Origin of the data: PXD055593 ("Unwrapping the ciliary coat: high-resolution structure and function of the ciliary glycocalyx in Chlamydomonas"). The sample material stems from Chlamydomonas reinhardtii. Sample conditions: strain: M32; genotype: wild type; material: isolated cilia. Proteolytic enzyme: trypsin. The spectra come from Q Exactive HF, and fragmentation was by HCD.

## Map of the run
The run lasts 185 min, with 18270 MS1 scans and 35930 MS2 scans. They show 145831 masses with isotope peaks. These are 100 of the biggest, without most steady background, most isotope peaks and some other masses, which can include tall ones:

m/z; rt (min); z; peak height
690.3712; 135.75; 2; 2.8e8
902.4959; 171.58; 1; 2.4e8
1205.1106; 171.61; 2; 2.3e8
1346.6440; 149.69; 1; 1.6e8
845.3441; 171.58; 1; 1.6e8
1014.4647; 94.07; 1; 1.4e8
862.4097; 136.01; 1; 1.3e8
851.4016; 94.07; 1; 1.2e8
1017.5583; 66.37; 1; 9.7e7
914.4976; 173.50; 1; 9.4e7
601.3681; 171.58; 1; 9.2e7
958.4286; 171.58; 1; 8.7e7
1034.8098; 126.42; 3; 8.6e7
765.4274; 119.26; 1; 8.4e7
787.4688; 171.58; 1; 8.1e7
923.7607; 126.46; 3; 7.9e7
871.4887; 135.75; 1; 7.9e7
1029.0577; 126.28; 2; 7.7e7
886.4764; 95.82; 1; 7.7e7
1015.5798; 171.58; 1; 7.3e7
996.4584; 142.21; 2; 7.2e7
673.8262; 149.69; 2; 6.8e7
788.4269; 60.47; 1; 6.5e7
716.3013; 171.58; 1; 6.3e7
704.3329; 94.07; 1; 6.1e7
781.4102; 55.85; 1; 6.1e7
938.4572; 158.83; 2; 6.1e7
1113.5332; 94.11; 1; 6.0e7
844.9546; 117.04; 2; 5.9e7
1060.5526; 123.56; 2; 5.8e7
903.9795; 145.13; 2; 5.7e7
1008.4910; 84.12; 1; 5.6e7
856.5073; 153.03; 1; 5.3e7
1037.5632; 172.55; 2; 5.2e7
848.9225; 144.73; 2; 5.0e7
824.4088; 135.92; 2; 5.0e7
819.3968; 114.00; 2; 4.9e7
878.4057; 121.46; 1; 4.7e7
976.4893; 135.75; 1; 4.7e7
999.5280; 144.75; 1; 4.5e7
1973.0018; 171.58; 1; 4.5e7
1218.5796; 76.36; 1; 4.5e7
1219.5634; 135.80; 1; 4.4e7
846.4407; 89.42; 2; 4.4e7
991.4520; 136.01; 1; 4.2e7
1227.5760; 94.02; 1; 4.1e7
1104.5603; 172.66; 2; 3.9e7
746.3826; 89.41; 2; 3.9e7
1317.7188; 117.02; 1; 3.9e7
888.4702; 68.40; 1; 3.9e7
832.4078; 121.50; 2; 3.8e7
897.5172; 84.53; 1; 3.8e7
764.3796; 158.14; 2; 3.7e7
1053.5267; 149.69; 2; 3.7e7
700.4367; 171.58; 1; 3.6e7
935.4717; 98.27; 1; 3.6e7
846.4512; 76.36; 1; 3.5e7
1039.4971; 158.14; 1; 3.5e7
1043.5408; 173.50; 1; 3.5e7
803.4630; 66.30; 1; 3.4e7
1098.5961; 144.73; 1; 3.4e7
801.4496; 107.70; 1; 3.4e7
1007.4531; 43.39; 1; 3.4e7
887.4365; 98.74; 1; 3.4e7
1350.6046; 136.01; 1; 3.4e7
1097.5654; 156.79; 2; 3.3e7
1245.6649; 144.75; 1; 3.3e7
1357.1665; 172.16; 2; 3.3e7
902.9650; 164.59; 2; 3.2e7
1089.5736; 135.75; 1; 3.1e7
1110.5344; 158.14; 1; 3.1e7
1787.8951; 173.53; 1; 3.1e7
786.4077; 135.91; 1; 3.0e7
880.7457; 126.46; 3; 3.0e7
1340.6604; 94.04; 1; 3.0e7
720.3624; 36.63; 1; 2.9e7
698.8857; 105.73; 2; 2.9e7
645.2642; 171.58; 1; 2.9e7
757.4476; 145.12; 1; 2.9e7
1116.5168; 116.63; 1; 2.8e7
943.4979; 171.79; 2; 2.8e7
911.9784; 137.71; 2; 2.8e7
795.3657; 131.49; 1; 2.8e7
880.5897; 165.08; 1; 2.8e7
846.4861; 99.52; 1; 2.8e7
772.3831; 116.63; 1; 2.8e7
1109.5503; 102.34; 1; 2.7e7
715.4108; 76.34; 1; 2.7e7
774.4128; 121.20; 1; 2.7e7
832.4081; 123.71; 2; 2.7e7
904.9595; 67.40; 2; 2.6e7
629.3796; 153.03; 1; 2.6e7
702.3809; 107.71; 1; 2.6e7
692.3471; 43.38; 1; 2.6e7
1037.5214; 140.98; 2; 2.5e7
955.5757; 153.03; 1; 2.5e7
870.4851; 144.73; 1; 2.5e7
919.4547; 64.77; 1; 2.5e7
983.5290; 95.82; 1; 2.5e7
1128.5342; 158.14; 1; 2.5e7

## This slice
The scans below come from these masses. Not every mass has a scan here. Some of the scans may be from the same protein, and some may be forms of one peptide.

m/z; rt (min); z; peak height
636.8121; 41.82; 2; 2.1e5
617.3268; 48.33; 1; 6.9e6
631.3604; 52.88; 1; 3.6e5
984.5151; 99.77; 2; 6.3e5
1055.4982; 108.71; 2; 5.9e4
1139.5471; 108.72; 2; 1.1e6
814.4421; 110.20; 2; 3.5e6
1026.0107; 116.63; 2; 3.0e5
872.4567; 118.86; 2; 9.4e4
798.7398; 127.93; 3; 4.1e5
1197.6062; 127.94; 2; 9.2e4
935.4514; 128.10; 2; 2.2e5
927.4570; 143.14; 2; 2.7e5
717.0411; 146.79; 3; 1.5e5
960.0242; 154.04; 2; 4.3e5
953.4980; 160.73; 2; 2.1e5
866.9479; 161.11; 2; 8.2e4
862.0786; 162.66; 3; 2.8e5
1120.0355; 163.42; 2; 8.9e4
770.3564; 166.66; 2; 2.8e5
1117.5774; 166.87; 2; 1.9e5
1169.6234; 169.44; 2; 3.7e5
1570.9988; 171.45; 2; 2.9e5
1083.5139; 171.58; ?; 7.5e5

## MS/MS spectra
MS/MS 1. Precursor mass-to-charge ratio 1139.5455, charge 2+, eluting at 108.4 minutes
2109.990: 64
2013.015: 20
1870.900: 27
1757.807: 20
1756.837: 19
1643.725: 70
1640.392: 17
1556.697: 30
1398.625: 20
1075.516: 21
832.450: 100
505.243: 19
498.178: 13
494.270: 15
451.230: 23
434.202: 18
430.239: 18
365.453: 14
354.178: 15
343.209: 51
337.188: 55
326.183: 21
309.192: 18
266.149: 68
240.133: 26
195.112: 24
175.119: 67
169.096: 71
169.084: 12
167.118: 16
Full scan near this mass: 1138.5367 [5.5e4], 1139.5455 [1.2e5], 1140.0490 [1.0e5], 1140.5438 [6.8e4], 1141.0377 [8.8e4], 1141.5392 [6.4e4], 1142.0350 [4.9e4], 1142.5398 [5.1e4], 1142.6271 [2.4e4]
Interpreted peaks:
| m/z | ion |
|---|---|
| 175.119 | y1 +R |
| 343.209 | y3 +PA |
| 430.239 | y4 +S |
| 832.450 | y8 |
| 1398.625 | y13 |
| 1556.697 | y15 +GT |
| 1643.725 | y16 +S |
| 1756.837 | y17 +L |
| 2109.990 | y21 |
| 169.096 | b2 +AP |
| 266.149 | b3 +P |
| 337.188 | b4 +A |
| 326.183 | y3-NH3 |
| 505.243 | b6-NH3 |
| 309.192 | a4 |
| 167.118 | internal-PP-CO |
| 195.112 | internal-PP |
| 240.133 | internal-PAA |
| 354.178 | internal-PAAN |
| 451.230 | internal-PPAAN |
First choice: APPAANLSGTGSC(+57.02)FDTTSLSPAR
Estimated confidence: firm, 98%
Source protein: Parkin-co-regulated gene product (PACRG, B1B601)

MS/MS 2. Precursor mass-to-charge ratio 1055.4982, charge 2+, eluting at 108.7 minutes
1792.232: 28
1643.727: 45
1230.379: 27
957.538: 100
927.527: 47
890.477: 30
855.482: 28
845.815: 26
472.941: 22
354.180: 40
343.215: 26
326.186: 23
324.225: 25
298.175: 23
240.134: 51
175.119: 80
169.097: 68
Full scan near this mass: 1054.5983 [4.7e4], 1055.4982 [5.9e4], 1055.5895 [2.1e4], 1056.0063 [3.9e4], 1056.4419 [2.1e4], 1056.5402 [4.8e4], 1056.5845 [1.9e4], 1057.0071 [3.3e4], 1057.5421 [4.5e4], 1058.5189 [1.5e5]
Relative to scan 1, this peptide measures about 168.09 Da lighter. Shared peaks include that scan's y1, y3 and y16. Shifted by that mass: scan 1's b4 to 169.097 (b2 here).
Interpreted peaks:
| m/z | ion |
|---|---|
| 175.119 | y1 +R |
| 343.215 | y3 +PA |
| 1643.727 | y16 |
| 169.097 | b2 +PA |
| 240.134 | b3 +A |
| 354.180 | b4 +N |
| 326.186 | y3-NH3 |
| 298.175 | internal-LSP |
First choice: PAANLSGTGSC(+57.02)FDTTSLSPAR
Estimated confidence: good, 90%
Source protein: Parkin-co-regulated gene product (PACRG, B1B601)

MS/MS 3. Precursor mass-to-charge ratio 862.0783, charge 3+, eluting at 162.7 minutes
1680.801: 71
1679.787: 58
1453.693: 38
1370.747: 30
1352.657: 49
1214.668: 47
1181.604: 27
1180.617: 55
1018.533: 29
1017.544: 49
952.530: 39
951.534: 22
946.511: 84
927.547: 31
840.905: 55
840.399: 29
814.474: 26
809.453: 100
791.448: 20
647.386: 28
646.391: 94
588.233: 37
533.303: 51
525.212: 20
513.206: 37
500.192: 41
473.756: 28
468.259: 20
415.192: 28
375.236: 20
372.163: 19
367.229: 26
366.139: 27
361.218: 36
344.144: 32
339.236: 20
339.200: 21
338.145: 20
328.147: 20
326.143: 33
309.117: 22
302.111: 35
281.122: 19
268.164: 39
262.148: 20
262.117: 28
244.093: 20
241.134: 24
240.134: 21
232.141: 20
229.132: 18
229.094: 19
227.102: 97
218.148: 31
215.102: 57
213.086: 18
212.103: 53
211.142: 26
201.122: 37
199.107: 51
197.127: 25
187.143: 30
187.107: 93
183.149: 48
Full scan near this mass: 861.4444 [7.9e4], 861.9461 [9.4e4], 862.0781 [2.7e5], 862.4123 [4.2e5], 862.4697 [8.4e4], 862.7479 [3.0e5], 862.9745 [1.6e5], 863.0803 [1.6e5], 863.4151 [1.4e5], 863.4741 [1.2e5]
Interpreted peaks:
| m/z | ion |
|---|---|
| 262.148 | y2 +SR |
| 375.236 | y3 +L |
| 533.303 | y5 +SA |
| 646.391 | y6 +L |
| 809.453 | y7 +Y |
| 946.511 | y8 +H |
| 473.756 | y8++ |
| 1017.544 | y9 +A |
| 1180.617 | y10 +Y |
| 1352.657 | y12 +GD |
| 1453.693 | y13 +T |
| 1679.787 | y15 +PE |
| 840.399 | y15++ |
| 791.448 | y7-H2O |
| 513.206 | b6-NH3 |
| 212.103 | internal-GPG |
| 229.094 | internal-GGN |
| 326.143 | internal-PGGN |
| 328.147 | internal-PET |
| 372.163 | internal-YAH |
| 840.905 | y15++ isotope |
| 1680.801 | y15 isotope |
First choice: FGPGGNFDLPETGDYAHYLSALSR
Estimated confidence: good, 90%
Source protein: Uncharacterized protein (CHLRE_12g555950v5, A0A2K3D5V4)

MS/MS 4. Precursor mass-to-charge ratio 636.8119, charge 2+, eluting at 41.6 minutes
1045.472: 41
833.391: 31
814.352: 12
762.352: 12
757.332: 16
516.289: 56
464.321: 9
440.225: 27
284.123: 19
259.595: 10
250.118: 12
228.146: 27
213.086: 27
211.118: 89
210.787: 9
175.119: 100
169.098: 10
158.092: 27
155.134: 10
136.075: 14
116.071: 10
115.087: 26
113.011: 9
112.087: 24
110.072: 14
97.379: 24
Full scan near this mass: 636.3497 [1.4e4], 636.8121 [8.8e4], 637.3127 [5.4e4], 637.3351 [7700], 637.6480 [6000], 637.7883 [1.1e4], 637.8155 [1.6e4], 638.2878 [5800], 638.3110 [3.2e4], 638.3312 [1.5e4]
Interpreted peaks:
| m/z | ion |
|---|---|
| 175.119 | y1 +R |
| 516.289 | y6 |
| 762.352 | y8 +MD |
| 833.391 | y9 +A |
| 1045.472 | y11 +PD |
| 228.146 | b2 +AR |
| 440.225 | b4 +PD |
| 757.332 | b7 +AMD |
| 814.352 | b8 +G |
| 158.092 | y1-NH3 |
| 211.118 | b2-NH3 |
| 213.086 | internal-PD |
| 284.123 | internal-PDA |
| 112.087 | imm(R-NH3) |
First choice: ARPDAMDGAAAAR
Estimated confidence: firm, 99%
Source protein: SAM domain-containing protein (CHLRE_16g687966v5, A0A2K3CW66)

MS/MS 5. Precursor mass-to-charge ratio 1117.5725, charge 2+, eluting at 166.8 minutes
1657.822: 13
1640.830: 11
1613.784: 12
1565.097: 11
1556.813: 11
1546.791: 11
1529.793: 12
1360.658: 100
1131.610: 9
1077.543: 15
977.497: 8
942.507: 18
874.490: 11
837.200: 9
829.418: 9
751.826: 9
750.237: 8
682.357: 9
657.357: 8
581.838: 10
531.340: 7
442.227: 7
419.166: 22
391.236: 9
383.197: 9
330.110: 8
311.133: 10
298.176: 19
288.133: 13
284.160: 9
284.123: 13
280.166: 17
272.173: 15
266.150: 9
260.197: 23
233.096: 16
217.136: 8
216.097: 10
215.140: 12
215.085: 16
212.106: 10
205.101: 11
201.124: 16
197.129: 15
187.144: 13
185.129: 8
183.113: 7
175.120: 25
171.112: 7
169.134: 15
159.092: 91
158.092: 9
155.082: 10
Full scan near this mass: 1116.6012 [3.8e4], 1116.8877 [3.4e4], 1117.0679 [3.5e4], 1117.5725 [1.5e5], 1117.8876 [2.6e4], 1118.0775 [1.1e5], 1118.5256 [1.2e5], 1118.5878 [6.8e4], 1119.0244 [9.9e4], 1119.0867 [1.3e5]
Interpreted peaks:
| m/z | ion |
|---|---|
| 260.197 | y2 +IK |
| 391.236 | y3 +M |
| 874.490 | y7 |
| 657.357 | y11++ |
| 233.096 | b2 +MT |
| 1077.543 | b9 |
| 1360.658 | b12 +PAD |
| 1657.822 | b15 +PVT |
| 829.418 | b15++ |
| 215.085 | b2-H2O |
| 205.101 | a2 |
| 169.134 | internal-PV-CO |
| 183.113 | internal-VT-H2O |
| 197.129 | internal-PV |
| 201.124 | internal-VT |
| 280.166 | internal-PVT-H2O |
| 284.123 | internal-PAD |
| 288.133 | internal-TW |
| 298.176 | internal-PVT |
| 159.092 | imm(W) |
First choice: MTADLFIERPADPVTWMIK
Estimated confidence: good, 90%
Source protein: Uncharacterized protein (CHLRE_12g495550v5, A8JDM3)

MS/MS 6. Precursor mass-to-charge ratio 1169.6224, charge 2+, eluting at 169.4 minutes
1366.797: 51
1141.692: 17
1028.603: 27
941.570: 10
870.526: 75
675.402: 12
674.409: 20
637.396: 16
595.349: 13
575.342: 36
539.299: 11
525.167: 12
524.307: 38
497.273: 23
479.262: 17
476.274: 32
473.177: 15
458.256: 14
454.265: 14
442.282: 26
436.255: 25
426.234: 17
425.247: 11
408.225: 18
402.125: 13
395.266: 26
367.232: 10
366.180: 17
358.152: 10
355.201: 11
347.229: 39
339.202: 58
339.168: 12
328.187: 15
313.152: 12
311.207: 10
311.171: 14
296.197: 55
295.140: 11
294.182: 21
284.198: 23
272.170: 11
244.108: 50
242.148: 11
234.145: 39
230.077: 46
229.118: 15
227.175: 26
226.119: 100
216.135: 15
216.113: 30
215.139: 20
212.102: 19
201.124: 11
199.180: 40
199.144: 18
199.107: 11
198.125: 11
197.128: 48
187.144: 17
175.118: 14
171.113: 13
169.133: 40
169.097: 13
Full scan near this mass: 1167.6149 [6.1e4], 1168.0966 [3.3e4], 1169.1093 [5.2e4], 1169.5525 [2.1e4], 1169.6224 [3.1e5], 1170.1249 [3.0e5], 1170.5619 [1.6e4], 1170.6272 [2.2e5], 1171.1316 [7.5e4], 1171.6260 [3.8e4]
Interpreted peaks:
| m/z | ion |
|---|---|
| 234.145 | y2 +SK |
| 347.229 | y3 +L |
| 476.274 | y4 +E |
| 575.342 | y5 +V |
| 674.409 | y6 +V |
| 870.526 | y8 +PV |
| 941.570 | y9 +A |
| 1028.603 | y10 +S |
| 1141.692 | y11 +L |
| 1366.797 | y13 +PQ |
| 227.175 | b2 +IL |
| 284.198 | b3 +G |
| 216.135 | y2-H2O |
| 199.180 | a2 |
| 296.197 | internal-PVV |
| 328.187 | internal-VVE |
| 339.202 | internal-PQL |
| 355.201 | internal-SAPV |
| 358.152 | internal-GWN |
| 367.232 | internal-APVV |
| 395.266 | internal-PVVV |
| 402.125 | internal-NDDG |
| 426.234 | internal-PQLS |
| 473.177 | internal-GWND |
| 497.273 | internal-PQLSA |
| 524.307 | internal-PVVVE |
| 637.396 | internal-PVVVEL |
First choice: ILGWNDDGTPQLSAPVVVELSK
Estimated confidence: firm, 99%
Source protein: Ysc84 actin-binding domain-containing protein (CHLRE_12g541550v5, A0A2K3D6V3)

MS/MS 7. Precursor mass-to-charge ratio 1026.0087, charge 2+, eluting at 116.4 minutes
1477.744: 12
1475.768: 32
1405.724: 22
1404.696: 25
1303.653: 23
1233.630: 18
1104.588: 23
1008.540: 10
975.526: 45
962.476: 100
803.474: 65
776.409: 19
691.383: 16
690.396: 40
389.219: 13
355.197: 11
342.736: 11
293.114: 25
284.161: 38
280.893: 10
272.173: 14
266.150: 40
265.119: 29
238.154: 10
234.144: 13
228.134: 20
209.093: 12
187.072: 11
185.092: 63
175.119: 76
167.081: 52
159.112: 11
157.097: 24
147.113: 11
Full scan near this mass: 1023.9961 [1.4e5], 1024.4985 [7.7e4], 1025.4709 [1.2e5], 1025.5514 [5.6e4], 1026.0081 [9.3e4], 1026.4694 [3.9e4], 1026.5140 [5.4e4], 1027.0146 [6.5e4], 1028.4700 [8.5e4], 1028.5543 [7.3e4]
Interpreted peaks:
| m/z | ion |
|---|---|
| 175.119 | y1 +R |
| 690.396 | y6 |
| 803.474 | y7 +L |
| 975.526 | y9 +GD |
| 1104.588 | y10 +E |
| 1303.653 | y12 +AQ |
| 1404.696 | y13 +T |
| 1475.768 | y14 +A |
| 293.114 | b2 +YE |
| 265.119 | a2 |
| 157.097 | internal-GV |
| 167.081 | internal-PS-H2O |
| 185.092 | internal-PS |
| 187.072 | internal-EG |
| 266.150 | internal-PSV-H2O |
| 284.161 | internal-PSV |
| 355.197 | internal-PSVA |
First choice: YEPSVATAQEGDLPYGVVR
Estimated confidence: firm, 99%
Source protein: Uncharacterized protein (CHLRE_12g555950v5, A0A2K3D5V4)

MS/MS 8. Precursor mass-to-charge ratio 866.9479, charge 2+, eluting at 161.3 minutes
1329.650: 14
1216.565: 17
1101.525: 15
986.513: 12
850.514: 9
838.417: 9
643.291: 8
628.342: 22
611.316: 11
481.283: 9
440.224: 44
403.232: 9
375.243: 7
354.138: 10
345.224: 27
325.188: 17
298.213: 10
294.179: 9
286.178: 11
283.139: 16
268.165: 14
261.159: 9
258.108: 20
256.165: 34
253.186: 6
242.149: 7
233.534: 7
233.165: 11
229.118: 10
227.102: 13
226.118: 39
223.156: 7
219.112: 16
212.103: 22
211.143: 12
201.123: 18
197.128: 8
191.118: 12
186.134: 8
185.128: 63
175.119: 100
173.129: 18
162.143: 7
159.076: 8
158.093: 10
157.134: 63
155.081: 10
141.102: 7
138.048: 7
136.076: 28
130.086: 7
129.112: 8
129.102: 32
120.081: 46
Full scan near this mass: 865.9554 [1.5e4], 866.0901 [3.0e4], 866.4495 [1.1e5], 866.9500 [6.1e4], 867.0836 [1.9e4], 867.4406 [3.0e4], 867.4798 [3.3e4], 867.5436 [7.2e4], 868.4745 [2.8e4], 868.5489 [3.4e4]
Interpreted peaks:
| m/z | ion |
|---|---|
| 175.119 | y1 +R |
| 628.342 | y5 |
| 986.513 | y8 +LNM |
| 1101.525 | y9 +D |
| 1216.565 | y10 +D |
| 185.128 | b2 +AI |
| 256.165 | b3 +A |
| 403.232 | b4 +F |
| 1329.650 | b12 |
| 158.093 | y1-NH3 |
| 611.316 | y5-NH3 |
| 157.134 | a2 |
| 191.118 | internal-AF-CO |
| 201.123 | internal-ID-CO |
| 219.112 | internal-AF |
| 226.118 | internal-PQ |
| 229.118 | internal-ID |
| 233.165 | internal-FI-CO |
| 242.149 | internal-QL |
| 261.159 | internal-FI |
| 120.081 | imm(F) |
| 129.112 | imm(R) |
| 186.134 | b2 isotope |
First choice: AIAFIDDLNMPQLDR as its M+1 isotope
Estimated confidence: firm, 99%
Source protein: Uncharacterized protein (CHLRE_12g555950v5, A0A2K3D5V4)

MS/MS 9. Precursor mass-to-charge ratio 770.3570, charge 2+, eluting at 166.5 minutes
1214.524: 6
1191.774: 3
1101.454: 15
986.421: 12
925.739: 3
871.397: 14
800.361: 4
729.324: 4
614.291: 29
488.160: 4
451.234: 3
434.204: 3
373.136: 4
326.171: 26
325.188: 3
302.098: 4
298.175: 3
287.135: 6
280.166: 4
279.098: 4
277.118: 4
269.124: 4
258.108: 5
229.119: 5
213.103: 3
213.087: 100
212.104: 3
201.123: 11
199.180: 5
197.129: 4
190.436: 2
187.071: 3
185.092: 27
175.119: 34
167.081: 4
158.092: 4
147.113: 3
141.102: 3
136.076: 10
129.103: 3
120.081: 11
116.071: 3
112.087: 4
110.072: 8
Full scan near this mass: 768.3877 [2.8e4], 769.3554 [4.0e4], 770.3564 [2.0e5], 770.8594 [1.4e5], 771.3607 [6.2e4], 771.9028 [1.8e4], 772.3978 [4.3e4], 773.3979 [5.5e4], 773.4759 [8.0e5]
Interpreted peaks:
| m/z | ion |
|---|---|
| 175.119 | y1 +R |
| 451.234 | y3 +FE |
| 614.291 | y4 +Y |
| 729.324 | y5 +D |
| 800.361 | y6 +A |
| 871.397 | y7 +A |
| 986.421 | y8 +D |
| 1101.454 | y9 +D |
| 1214.524 | y10 +L |
| 213.087 | b2 +PD |
| 326.171 | b3 +L |
| 158.092 | y1-NH3 |
| 287.135 | y2-NH3 |
| 434.204 | y3-NH3 |
| 185.092 | a2 |
| 298.175 | a3 |
| 187.071 | internal-DA |
| 201.123 | internal-DL-CO |
| 229.119 | internal-DL |
| 258.108 | internal-DAA |
| 277.118 | internal-FE |
| 279.098 | internal-DY |
| 302.098 | internal-DDA |
| 373.136 | internal-DDAA |
| 112.087 | imm(R-NH3) |
| 120.081 | imm(F) |
| 136.076 | imm(Y) |
First choice: PDLLDDAADYFER
Estimated confidence: firm, 99%
Source protein: Uncharacterized protein (CHLRE_12g555950v5, A0A2K3D5V4)

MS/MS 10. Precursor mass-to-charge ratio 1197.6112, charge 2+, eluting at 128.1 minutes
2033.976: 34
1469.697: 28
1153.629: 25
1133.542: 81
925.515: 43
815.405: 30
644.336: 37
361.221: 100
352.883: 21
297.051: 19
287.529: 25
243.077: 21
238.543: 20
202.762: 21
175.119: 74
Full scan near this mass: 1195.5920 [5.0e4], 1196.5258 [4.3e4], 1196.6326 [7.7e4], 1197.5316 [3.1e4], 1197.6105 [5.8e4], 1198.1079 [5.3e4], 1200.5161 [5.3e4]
Interpreted peaks:
| m/z | ion |
|---|---|
| 175.119 | y1 +R |
| 361.221 | y3 +SV |
| 644.336 | y6 +PAD |
| 925.515 | y9 +PLA |
| 1153.629 | y11 +VE |
| 1469.697 | b13 |
| 2033.976 | b19 |
First choice: GPAEFELPERDVEPLAPADSVR
Estimated confidence: tentative, 60%
Source protein: SAM domain-containing protein (CHLRE_16g687966v5, A0A2K3CW66), if the peptide is right

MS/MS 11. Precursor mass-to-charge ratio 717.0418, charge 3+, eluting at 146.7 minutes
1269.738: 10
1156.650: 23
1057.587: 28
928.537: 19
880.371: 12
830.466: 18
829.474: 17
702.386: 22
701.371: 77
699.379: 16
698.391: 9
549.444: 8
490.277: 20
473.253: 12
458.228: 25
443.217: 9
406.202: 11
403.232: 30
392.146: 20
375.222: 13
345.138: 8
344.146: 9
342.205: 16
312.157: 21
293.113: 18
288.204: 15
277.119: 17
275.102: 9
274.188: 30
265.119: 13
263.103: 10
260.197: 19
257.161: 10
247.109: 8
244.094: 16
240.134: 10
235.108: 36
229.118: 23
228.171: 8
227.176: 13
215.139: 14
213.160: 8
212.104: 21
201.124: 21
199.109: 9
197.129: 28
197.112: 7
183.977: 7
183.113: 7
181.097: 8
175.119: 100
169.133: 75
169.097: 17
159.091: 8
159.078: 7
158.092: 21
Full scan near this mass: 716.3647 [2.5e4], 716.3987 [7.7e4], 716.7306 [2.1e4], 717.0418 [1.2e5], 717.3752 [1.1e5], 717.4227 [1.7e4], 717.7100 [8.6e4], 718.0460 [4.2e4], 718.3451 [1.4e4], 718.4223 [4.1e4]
Interpreted peaks:
| m/z | ion |
|---|---|
| 175.119 | y1 +R |
| 197.112 | y3++ +AF |
| 490.277 | y4 +P |
| 701.371 | y6 +PN |
| 829.474 | y7 +K |
| 928.537 | y8 +V |
| 1057.587 | y9 +E |
| 1156.650 | y10 +V |
| 1269.738 | y11 +I |
| 197.129 | b2 +PV |
| 312.157 | b3 +D |
| 880.371 | b7 |
| 158.092 | y1-NH3 |
| 473.253 | y4-NH3 |
| 169.133 | a2 |
| 169.097 | internal-PA |
| 201.124 | internal-VE-CO |
| 212.104 | internal-PN |
| 213.160 | internal-IV |
| 228.171 | internal-VK |
| 229.118 | internal-VE |
| 235.108 | internal-DF-CO |
| 263.103 | internal-DF |
| 265.119 | internal-EY-CO |
| 275.102 | internal-EY-H2O |
| 277.119 | internal-FE |
| 293.113 | internal-EY |
| 342.205 | internal-EIV |
| 392.146 | internal-DFE |
First choice: PVDFEYEIVEVKPNPAFR
Estimated confidence: firm, 99%
Source protein: Cilia- and flagella-associated protein 221 homolog (CFAP221, A8J6X7)

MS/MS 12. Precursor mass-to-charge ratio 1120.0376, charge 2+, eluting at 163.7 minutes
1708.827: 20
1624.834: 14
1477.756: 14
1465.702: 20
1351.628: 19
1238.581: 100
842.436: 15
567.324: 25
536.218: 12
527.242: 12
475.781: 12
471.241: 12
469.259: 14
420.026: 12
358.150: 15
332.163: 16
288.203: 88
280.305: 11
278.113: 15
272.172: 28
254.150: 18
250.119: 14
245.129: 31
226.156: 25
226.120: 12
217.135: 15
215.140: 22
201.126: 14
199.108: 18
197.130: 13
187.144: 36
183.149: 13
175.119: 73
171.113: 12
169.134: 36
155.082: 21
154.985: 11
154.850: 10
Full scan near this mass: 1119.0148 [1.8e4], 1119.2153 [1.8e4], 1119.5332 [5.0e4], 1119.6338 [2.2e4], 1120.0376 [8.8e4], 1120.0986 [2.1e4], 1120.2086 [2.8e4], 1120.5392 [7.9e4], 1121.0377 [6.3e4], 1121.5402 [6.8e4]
Interpreted peaks:
| m/z | ion |
|---|---|
| 175.119 | y1 +R |
| 288.203 | y2 +L |
| 1238.581 | y10 |
| 1465.702 | y12 +NI |
| 278.113 | b2 +NY |
| 250.119 | a2 |
| 254.150 | internal-GPV |
| 332.163 | internal-PYA |
| 358.150 | internal-GWN |
First choice: NYGPVGWNIPYAFNENDLR
Estimated confidence: good, 90%
Source protein: Uncharacterized protein (CHLRE_12g555950v5, A0A2K3D5V4)

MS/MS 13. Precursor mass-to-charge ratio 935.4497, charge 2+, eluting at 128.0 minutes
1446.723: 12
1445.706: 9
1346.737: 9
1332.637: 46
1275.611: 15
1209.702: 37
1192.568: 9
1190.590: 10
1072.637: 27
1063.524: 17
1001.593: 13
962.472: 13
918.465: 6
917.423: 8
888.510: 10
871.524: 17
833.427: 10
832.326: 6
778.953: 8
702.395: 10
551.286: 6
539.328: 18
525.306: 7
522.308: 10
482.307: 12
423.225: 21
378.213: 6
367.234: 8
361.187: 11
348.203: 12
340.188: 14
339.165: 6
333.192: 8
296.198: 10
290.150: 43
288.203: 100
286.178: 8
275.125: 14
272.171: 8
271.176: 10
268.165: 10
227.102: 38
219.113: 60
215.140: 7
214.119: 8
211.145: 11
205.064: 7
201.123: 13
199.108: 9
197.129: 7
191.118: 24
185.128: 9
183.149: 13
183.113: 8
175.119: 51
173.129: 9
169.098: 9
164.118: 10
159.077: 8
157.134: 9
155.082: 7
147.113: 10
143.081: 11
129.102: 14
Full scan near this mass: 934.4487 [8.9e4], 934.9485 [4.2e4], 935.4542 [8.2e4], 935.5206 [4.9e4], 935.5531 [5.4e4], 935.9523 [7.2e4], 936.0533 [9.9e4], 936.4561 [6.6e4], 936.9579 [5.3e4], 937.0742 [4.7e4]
Interpreted peaks:
| m/z | ion |
|---|---|
| 175.119 | y1 +R |
| 288.203 | y2 +L |
| 482.307 | y4 +PP |
| 539.328 | y5 +G |
| 702.395 | y6 +Y |
| 833.427 | y7 +M |
| 962.472 | y8 +E |
| 1063.524 | y9 +T |
| 1192.568 | y10 +E |
| 219.113 | b2 +FA |
| 290.150 | b3 +A |
| 361.187 | b4 +A |
| 271.176 | y2-NH3 |
| 522.308 | y5-NH3 |
| 1275.611 | y11-CH4SO |
| 1445.706 | y13-CH4SO |
| 191.118 | a2 |
| 333.192 | a4 |
| 143.081 | internal-AA |
| 155.082 | internal-GP |
| 157.134 | internal-AL-CO |
| 183.149 | internal-PL-CO |
| 185.128 | internal-AL |
| 205.064 | internal-GM(+15.99) |
| 211.145 | internal-PL |
| 214.119 | internal-AAA |
First choice: FAAALGM(+15.99)ETEMYGPPLR
Estimated confidence: firm, 99%
Source protein: SAM domain-containing protein (CHLRE_16g687966v5, A0A2K3CW66)
Probably mixed in: VTLPLHHALIGTTLDIR/2 at m/z 935.55, with b2 201.123, y8 888.510, y9 1001.593, y10 1072.637, y11 1209.702

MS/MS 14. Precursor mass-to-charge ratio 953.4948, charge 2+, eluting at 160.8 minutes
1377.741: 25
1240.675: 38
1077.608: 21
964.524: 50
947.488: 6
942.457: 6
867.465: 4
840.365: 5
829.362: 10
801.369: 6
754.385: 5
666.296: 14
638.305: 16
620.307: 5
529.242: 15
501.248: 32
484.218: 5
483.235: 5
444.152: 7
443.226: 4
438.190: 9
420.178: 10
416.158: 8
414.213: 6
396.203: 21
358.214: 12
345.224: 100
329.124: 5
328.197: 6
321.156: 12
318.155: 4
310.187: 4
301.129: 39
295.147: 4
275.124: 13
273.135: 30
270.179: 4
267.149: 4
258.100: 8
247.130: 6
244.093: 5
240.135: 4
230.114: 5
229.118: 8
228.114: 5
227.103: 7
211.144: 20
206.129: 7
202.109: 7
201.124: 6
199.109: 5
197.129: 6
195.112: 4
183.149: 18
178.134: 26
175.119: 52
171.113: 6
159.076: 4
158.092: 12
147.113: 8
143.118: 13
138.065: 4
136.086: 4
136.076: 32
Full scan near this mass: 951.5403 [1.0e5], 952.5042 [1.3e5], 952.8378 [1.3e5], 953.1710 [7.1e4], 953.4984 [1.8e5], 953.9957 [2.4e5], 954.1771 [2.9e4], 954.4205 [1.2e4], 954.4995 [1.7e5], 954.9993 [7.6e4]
Interpreted peaks:
| m/z | ion |
|---|---|
| 175.119 | y1 +R |
| 345.224 | y3 +GI |
| 754.385 | y6 +FFD |
| 867.465 | y7 +I |
| 964.524 | y8 +P |
| 1077.608 | y9 +L |
| 1240.675 | y10 +Y |
| 1377.741 | y11 +H |
| 229.118 | b2 +LD |
| 529.242 | b4 +YH |
| 666.296 | b5 +H |
| 829.362 | b6 +Y |
| 942.457 | b7 +L |
| 158.092 | y1-NH3 |
| 328.197 | y3-NH3 |
| 443.226 | y4-NH3 |
| 947.488 | y8-NH3 |
| 201.124 | a2 |
| 501.248 | a4 |
| 638.305 | a5 |
| 801.369 | a6 |
| 143.118 | internal-GI-CO |
| 171.113 | internal-GI |
| 183.149 | internal-LP-CO |
| 211.144 | internal-LP |
| 247.130 | internal-HH-CO |
| 273.135 | internal-YH-CO |
| 275.124 | internal-HH |
| 301.129 | internal-YH |
| 358.214 | internal-PIF |
| 414.213 | internal-HYL |
| 416.158 | internal-DYH |
| 438.190 | internal-YHH |
| 620.307 | internal-PIFFD |
| 136.076 | imm(Y) |
First choice: LDYHHYLPIFFDGIR
Estimated confidence: firm, 99%
Source protein: Parkin-co-regulated gene product (PACRG, B1B601)

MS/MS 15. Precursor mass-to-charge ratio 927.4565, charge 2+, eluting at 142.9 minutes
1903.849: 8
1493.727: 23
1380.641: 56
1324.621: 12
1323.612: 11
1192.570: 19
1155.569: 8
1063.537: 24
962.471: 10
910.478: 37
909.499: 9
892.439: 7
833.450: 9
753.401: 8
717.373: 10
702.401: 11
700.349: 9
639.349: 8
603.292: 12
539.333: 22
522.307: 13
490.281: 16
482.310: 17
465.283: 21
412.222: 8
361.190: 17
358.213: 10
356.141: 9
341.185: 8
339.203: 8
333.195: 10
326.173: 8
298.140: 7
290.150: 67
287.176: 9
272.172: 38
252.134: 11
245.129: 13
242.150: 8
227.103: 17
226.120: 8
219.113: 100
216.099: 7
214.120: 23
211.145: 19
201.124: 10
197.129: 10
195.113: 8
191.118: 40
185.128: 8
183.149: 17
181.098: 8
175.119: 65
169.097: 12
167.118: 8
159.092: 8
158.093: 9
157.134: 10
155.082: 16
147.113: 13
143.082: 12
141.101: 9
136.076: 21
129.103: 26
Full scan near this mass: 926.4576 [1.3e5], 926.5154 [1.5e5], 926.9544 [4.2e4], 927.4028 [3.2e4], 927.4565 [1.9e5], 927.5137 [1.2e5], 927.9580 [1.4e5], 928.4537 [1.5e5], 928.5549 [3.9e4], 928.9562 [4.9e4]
Against scan 13, this peptide measures about 15.99 Da lighter. Shared peaks include scan 13's b4, y1, y4, y5, y6, y8, y9 and y10.
Interpreted peaks:
| m/z | ion |
|---|---|
| 175.119 | y1 +R |
| 482.310 | y4 +PPL |
| 539.333 | y5 +G |
| 702.401 | y6 +Y |
| 833.450 | y7 +M |
| 962.471 | y8 +E |
| 1063.537 | y9 +T |
| 1192.570 | y10 +E |
| 1323.612 | y11 +M |
| 1380.641 | y12 +G |
| 1493.727 | y13 +L |
| 219.113 | b2 +FA |
| 290.150 | b3 +A |
| 361.190 | b4 +A |
| 892.439 | b9 |
| 158.093 | y1-NH3 |
| 465.283 | y4-NH3 |
| 522.307 | y5-NH3 |
| 191.118 | a2 |
| 333.195 | a4 |
| 143.082 | internal-AA |
| 155.082 | internal-GP |
| 157.134 | internal-AL-CO |
| 167.118 | internal-PP-CO |
| 183.149 | internal-PL-CO |
| 185.128 | internal-AL |
| 195.113 | internal-PP |
| 211.145 | internal-PL |
| 214.120 | internal-AAA |
| 242.150 | internal-ALG |
| 252.134 | internal-GPP |
| 136.076 | imm(Y) |
| 1324.621 | y11 isotope |
First choice: FAAALGMETEMYGPPLR
Estimated confidence: firm, 99%
Source protein: SAM domain-containing protein (CHLRE_16g687966v5, A0A2K3CW66)

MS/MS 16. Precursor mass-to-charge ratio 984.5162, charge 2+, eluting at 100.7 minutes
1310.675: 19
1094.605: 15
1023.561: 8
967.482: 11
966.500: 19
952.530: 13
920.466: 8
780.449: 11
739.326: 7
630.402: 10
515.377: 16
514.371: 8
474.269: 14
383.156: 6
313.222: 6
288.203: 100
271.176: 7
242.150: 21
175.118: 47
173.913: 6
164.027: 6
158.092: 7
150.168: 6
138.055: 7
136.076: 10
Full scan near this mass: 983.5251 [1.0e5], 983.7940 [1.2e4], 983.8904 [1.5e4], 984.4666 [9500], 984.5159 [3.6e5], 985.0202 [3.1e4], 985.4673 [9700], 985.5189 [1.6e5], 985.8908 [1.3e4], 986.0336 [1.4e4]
Interpreted peaks:
| m/z | ion |
|---|---|
| 175.118 | y1 +R |
| 288.203 | y2 +L |
| 780.449 | y7 |
| 952.530 | y9 +TA |
| 1023.561 | y10 +A |
| 1094.605 | y11 +A |
| 1310.675 | y13 +TD |
| 920.466 | y18++ |
| 242.150 | b3 +AGL |
| 158.092 | y1-NH3 |
| 271.176 | y2-NH3 |
First choice: AGLVDTTTDAATAGAVQHLR
Estimated confidence: good, 90%
Source protein: Uncharacterized protein (CHLRE_12g555950v5, A0A2K3D5V4)

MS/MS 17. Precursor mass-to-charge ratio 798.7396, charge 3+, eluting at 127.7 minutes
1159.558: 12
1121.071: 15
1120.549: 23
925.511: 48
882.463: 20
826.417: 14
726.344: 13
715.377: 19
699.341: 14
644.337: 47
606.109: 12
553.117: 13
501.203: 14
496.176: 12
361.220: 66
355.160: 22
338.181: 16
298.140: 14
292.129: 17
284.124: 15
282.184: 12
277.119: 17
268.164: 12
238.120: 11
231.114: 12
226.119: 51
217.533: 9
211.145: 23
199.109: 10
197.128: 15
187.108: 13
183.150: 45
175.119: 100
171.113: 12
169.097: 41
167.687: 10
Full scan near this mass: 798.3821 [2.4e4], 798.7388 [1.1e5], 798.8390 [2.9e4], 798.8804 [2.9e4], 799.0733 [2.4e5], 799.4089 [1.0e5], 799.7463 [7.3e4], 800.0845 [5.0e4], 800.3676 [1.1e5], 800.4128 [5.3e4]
Interpreted peaks:
| m/z | ion |
|---|---|
| 175.119 | y1 +R |
| 361.220 | y3 +SV |
| 644.337 | y6 +PAD |
| 715.377 | y7 +A |
| 925.511 | y9 +PL |
| 882.463 | y16++ |
| 1120.549 | y20++ |
| 226.119 | b3 +GPA |
| 355.160 | b4 +E |
| 726.344 | b7-H2O |
| 169.097 | internal-PA |
| 183.150 | internal-LP-CO |
| 187.108 | internal-SV |
| 211.145 | internal-LP |
| 277.119 | internal-EF |
| 282.184 | internal-PLA |
| 284.124 | internal-PAD |
| 298.140 | internal-PAE |
First choice: GPAEFELPERDVEPLAPADSVR
Estimated confidence: good, 90%
Source protein: SAM domain-containing protein (CHLRE_16g687966v5, A0A2K3CW66)

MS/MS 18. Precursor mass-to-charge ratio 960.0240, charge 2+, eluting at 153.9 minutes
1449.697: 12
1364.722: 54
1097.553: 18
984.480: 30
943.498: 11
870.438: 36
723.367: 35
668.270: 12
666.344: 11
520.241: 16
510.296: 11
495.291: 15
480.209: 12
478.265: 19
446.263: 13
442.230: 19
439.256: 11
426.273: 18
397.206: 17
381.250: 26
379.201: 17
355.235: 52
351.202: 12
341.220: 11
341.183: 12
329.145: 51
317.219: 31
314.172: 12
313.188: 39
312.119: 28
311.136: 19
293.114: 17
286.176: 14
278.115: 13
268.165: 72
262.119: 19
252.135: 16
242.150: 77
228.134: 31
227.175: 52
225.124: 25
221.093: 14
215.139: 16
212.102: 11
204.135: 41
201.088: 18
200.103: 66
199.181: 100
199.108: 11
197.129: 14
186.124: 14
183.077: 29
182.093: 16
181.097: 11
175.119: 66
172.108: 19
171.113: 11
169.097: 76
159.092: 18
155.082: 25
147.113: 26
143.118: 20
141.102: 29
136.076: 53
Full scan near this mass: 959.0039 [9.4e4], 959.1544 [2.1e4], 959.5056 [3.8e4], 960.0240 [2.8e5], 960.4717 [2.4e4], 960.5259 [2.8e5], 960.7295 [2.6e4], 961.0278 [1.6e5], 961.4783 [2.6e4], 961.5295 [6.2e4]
Interpreted peaks:
| m/z | ion |
|---|---|
| 147.113 | y1 +K |
| 204.135 | y2 +G |
| 317.219 | y3 +L |
| 446.263 | y4 +E |
| 666.344 | y6 +GY |
| 723.367 | y7 +G |
| 870.438 | y8 +F |
| 984.480 | y9 +N |
| 1364.722 | y13 |
| 227.175 | b2 +IL |
| 355.235 | b3 +Q |
| 426.273 | b4 +A |
| 186.124 | y2-H2O |
| 199.181 | a2 |
| 262.119 | internal-FGG |
| 268.165 | internal-PAV |
| 278.115 | internal-GGY |
| 311.136 | internal-QAE-H2O |
| 313.188 | internal-LQA |
| 329.145 | internal-QAE |
| 381.250 | internal-PAVL |
| 397.206 | internal-EPAV |
| 442.230 | internal-LQAE |
| 495.291 | internal-PAVLN |
| 136.076 | imm(Y) |
First choice: ILQAEPAVLNFGGYELGK
Estimated confidence: firm, 99%
Source protein: Cilia- and flagella-associated protein 221 homolog (CFAP221, A8J6X7)

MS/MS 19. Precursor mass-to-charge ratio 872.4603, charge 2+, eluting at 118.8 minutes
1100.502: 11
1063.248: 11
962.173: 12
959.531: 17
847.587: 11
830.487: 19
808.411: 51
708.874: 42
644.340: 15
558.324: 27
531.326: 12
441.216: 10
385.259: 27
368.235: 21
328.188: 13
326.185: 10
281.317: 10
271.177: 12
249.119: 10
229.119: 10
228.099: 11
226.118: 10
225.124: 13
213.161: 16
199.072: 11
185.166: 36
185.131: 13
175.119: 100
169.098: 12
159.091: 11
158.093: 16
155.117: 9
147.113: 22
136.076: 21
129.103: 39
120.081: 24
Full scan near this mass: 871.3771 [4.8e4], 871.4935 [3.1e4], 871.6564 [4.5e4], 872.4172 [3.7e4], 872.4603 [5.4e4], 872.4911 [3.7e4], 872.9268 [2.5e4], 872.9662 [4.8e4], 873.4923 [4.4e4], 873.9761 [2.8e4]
Interpreted peaks:
| m/z | ion |
|---|---|
| 175.119 | y1 +R |
| 531.326 | y5 |
| 830.487 | y7 +WI |
| 959.531 | y8 +E |
| 558.324 | y9++ +R |
| 644.340 | y11++ +GD |
| 708.874 | y12++ +E |
| 213.161 | b2 +LV |
| 328.188 | b3 +D |
| 1100.502 | b9 |
| 158.093 | y1-NH3 |
| 271.177 | y2-NH3 |
| 185.166 | a2 |
| 185.131 | internal-IA |
| 159.091 | imm(W) |
First choice: LVDEGDREWIAATLR
Estimated confidence: firm, 99%
Source protein: Uncharacterized protein (CHLRE_12g555950v5, A0A2K3D5V4)

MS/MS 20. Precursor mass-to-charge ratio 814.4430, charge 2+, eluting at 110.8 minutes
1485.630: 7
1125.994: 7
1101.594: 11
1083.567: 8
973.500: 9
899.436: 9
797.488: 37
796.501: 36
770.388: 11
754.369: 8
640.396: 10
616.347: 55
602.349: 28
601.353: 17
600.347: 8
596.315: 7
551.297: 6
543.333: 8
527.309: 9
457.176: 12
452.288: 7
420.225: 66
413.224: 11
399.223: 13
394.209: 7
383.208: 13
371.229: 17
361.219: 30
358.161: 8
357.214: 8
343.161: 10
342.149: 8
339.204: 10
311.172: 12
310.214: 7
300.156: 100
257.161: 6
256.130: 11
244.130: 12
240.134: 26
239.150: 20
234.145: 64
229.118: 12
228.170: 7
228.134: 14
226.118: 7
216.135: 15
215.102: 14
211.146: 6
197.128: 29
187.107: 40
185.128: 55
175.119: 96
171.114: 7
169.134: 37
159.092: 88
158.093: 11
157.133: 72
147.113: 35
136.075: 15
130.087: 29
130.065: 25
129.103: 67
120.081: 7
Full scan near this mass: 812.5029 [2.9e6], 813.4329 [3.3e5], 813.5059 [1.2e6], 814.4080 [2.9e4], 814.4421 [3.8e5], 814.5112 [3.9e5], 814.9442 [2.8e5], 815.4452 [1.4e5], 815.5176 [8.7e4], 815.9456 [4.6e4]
Interpreted peaks:
| m/z | ion |
|---|---|
| 147.113 | y1 +K |
| 234.145 | y2 +S |
| 420.225 | y3 +W |
| 616.347 | y5 +PV |
| 973.500 | y8 +DEL |
| 1101.594 | y9 +K |
| 551.297 | y9++ |
| 185.128 | b2 +AL |
| 300.156 | b3 +D |
| 399.223 | b4 +V |
| 129.103 | y1-H2O |
| 130.087 | y1-NH3 |
| 216.135 | y2-H2O |
| 596.315 | b11-NH3++ |
| 157.133 | a2 |
| 371.229 | a4 |
| 169.134 | internal-PV-CO |
| 187.107 | internal-DV-CO |
| 197.128 | internal-PV |
| 211.146 | internal-LP |
| 215.102 | internal-DV |
| 228.134 | internal-VQ |
| 229.118 | internal-LD |
| 244.130 | internal-KD |
| 257.161 | internal-QK |
| 310.214 | internal-LPV |
| 343.161 | internal-DVQ |
| 358.161 | internal-DEL |
| 383.208 | internal-PVW |
| 159.092 | imm(W) |
First choice: ALDVQKDELPVWSK
Estimated confidence: firm, 99%
Source protein: Parkin-co-regulated gene product (PACRG, B1B601)

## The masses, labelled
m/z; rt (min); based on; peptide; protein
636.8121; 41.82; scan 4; ARPDAMDGAAAAR; SAM domain-containing protein (A0A2K3CW66)
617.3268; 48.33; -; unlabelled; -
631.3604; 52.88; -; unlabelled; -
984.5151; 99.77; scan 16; AGLVDTTTDAATAGAVQHLR; Uncharacterized protein (A0A2K3D5V4)
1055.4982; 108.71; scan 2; PAANLSGTGSC(+57.02)FDTTSLSPAR; PACRG
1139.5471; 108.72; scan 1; APPAANLSGTGSC(+57.02)FDTTSLSPAR; PACRG
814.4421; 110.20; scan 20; ALDVQKDELPVWSK; PACRG
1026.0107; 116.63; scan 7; YEPSVATAQEGDLPYGVVR; Uncharacterized protein (A0A2K3D5V4)
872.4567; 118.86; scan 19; LVDEGDREWIAATLR; Uncharacterized protein (A0A2K3D5V4)
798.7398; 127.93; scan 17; GPAEFELPERDVEPLAPADSVR; SAM domain-containing protein (A0A2K3CW66)
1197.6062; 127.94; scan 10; GPAEFELPERDVEPLAPADSVR (uncertain); SAM domain-containing protein (A0A2K3CW66), if the peptide is right
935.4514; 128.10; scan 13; FAAALGM(+15.99)ETEMYGPPLR; SAM domain-containing protein (A0A2K3CW66)
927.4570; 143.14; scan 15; FAAALGMETEMYGPPLR; SAM domain-containing protein (A0A2K3CW66)
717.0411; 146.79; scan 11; PVDFEYEIVEVKPNPAFR; CFAP221
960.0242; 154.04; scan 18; ILQAEPAVLNFGGYELGK; CFAP221
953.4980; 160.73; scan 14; LDYHHYLPIFFDGIR; PACRG
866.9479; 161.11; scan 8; AIAFIDDLNMPQLDR as its M+1 isotope; Uncharacterized protein (A0A2K3D5V4)
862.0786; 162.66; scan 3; FGPGGNFDLPETGDYAHYLSALSR; Uncharacterized protein (A0A2K3D5V4)
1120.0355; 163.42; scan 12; NYGPVGWNIPYAFNENDLR; Uncharacterized protein (A0A2K3D5V4)
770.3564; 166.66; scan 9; PDLLDDAADYFER; Uncharacterized protein (A0A2K3D5V4)
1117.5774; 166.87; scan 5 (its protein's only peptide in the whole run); MTADLFIERPADPVTWMIK; Uncharacterized protein (A8JDM3) (rests on one peptide)
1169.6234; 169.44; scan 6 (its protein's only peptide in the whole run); ILGWNDDGTPQLSAPVVVELSK; Ysc84 actin-binding domain-containing protein (A0A2K3D6V3) (rests on one peptide)
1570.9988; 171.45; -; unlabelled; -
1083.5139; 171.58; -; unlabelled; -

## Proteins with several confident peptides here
- Scans 1, 2, 14 and 20: 4 peptides of Parkin-co-regulated gene product (PACRG, B1B601). These scans cover residues 23-45, 51-64 and 152-166 of its 307 residues.
- Scans 3, 7, 8, 9, 12, 16 and 19: 7 peptides of Uncharacterized protein (CHLRE_12g555950v5, A0A2K3D5V4). These scans cover residues 367-386, 651-663, 931-949, 2671-2685, 2851-2865, 4223-4241 and 4303-4326 of its 4757 residues.
- Scans 4, 13, 15 and 17: 3 peptides of SAM domain-containing protein (CHLRE_16g687966v5, A0A2K3CW66). These scans cover residues 362-374, 643-659 and 738-759 of its 1307 residues. Scan 10 may belong here too.
- Scans 11 and 18: 2 peptides of Cilia- and flagella-associated protein 221 homolog (CFAP221, A8J6X7). These scans cover residues 114-131 and 244-261 of its 645 residues.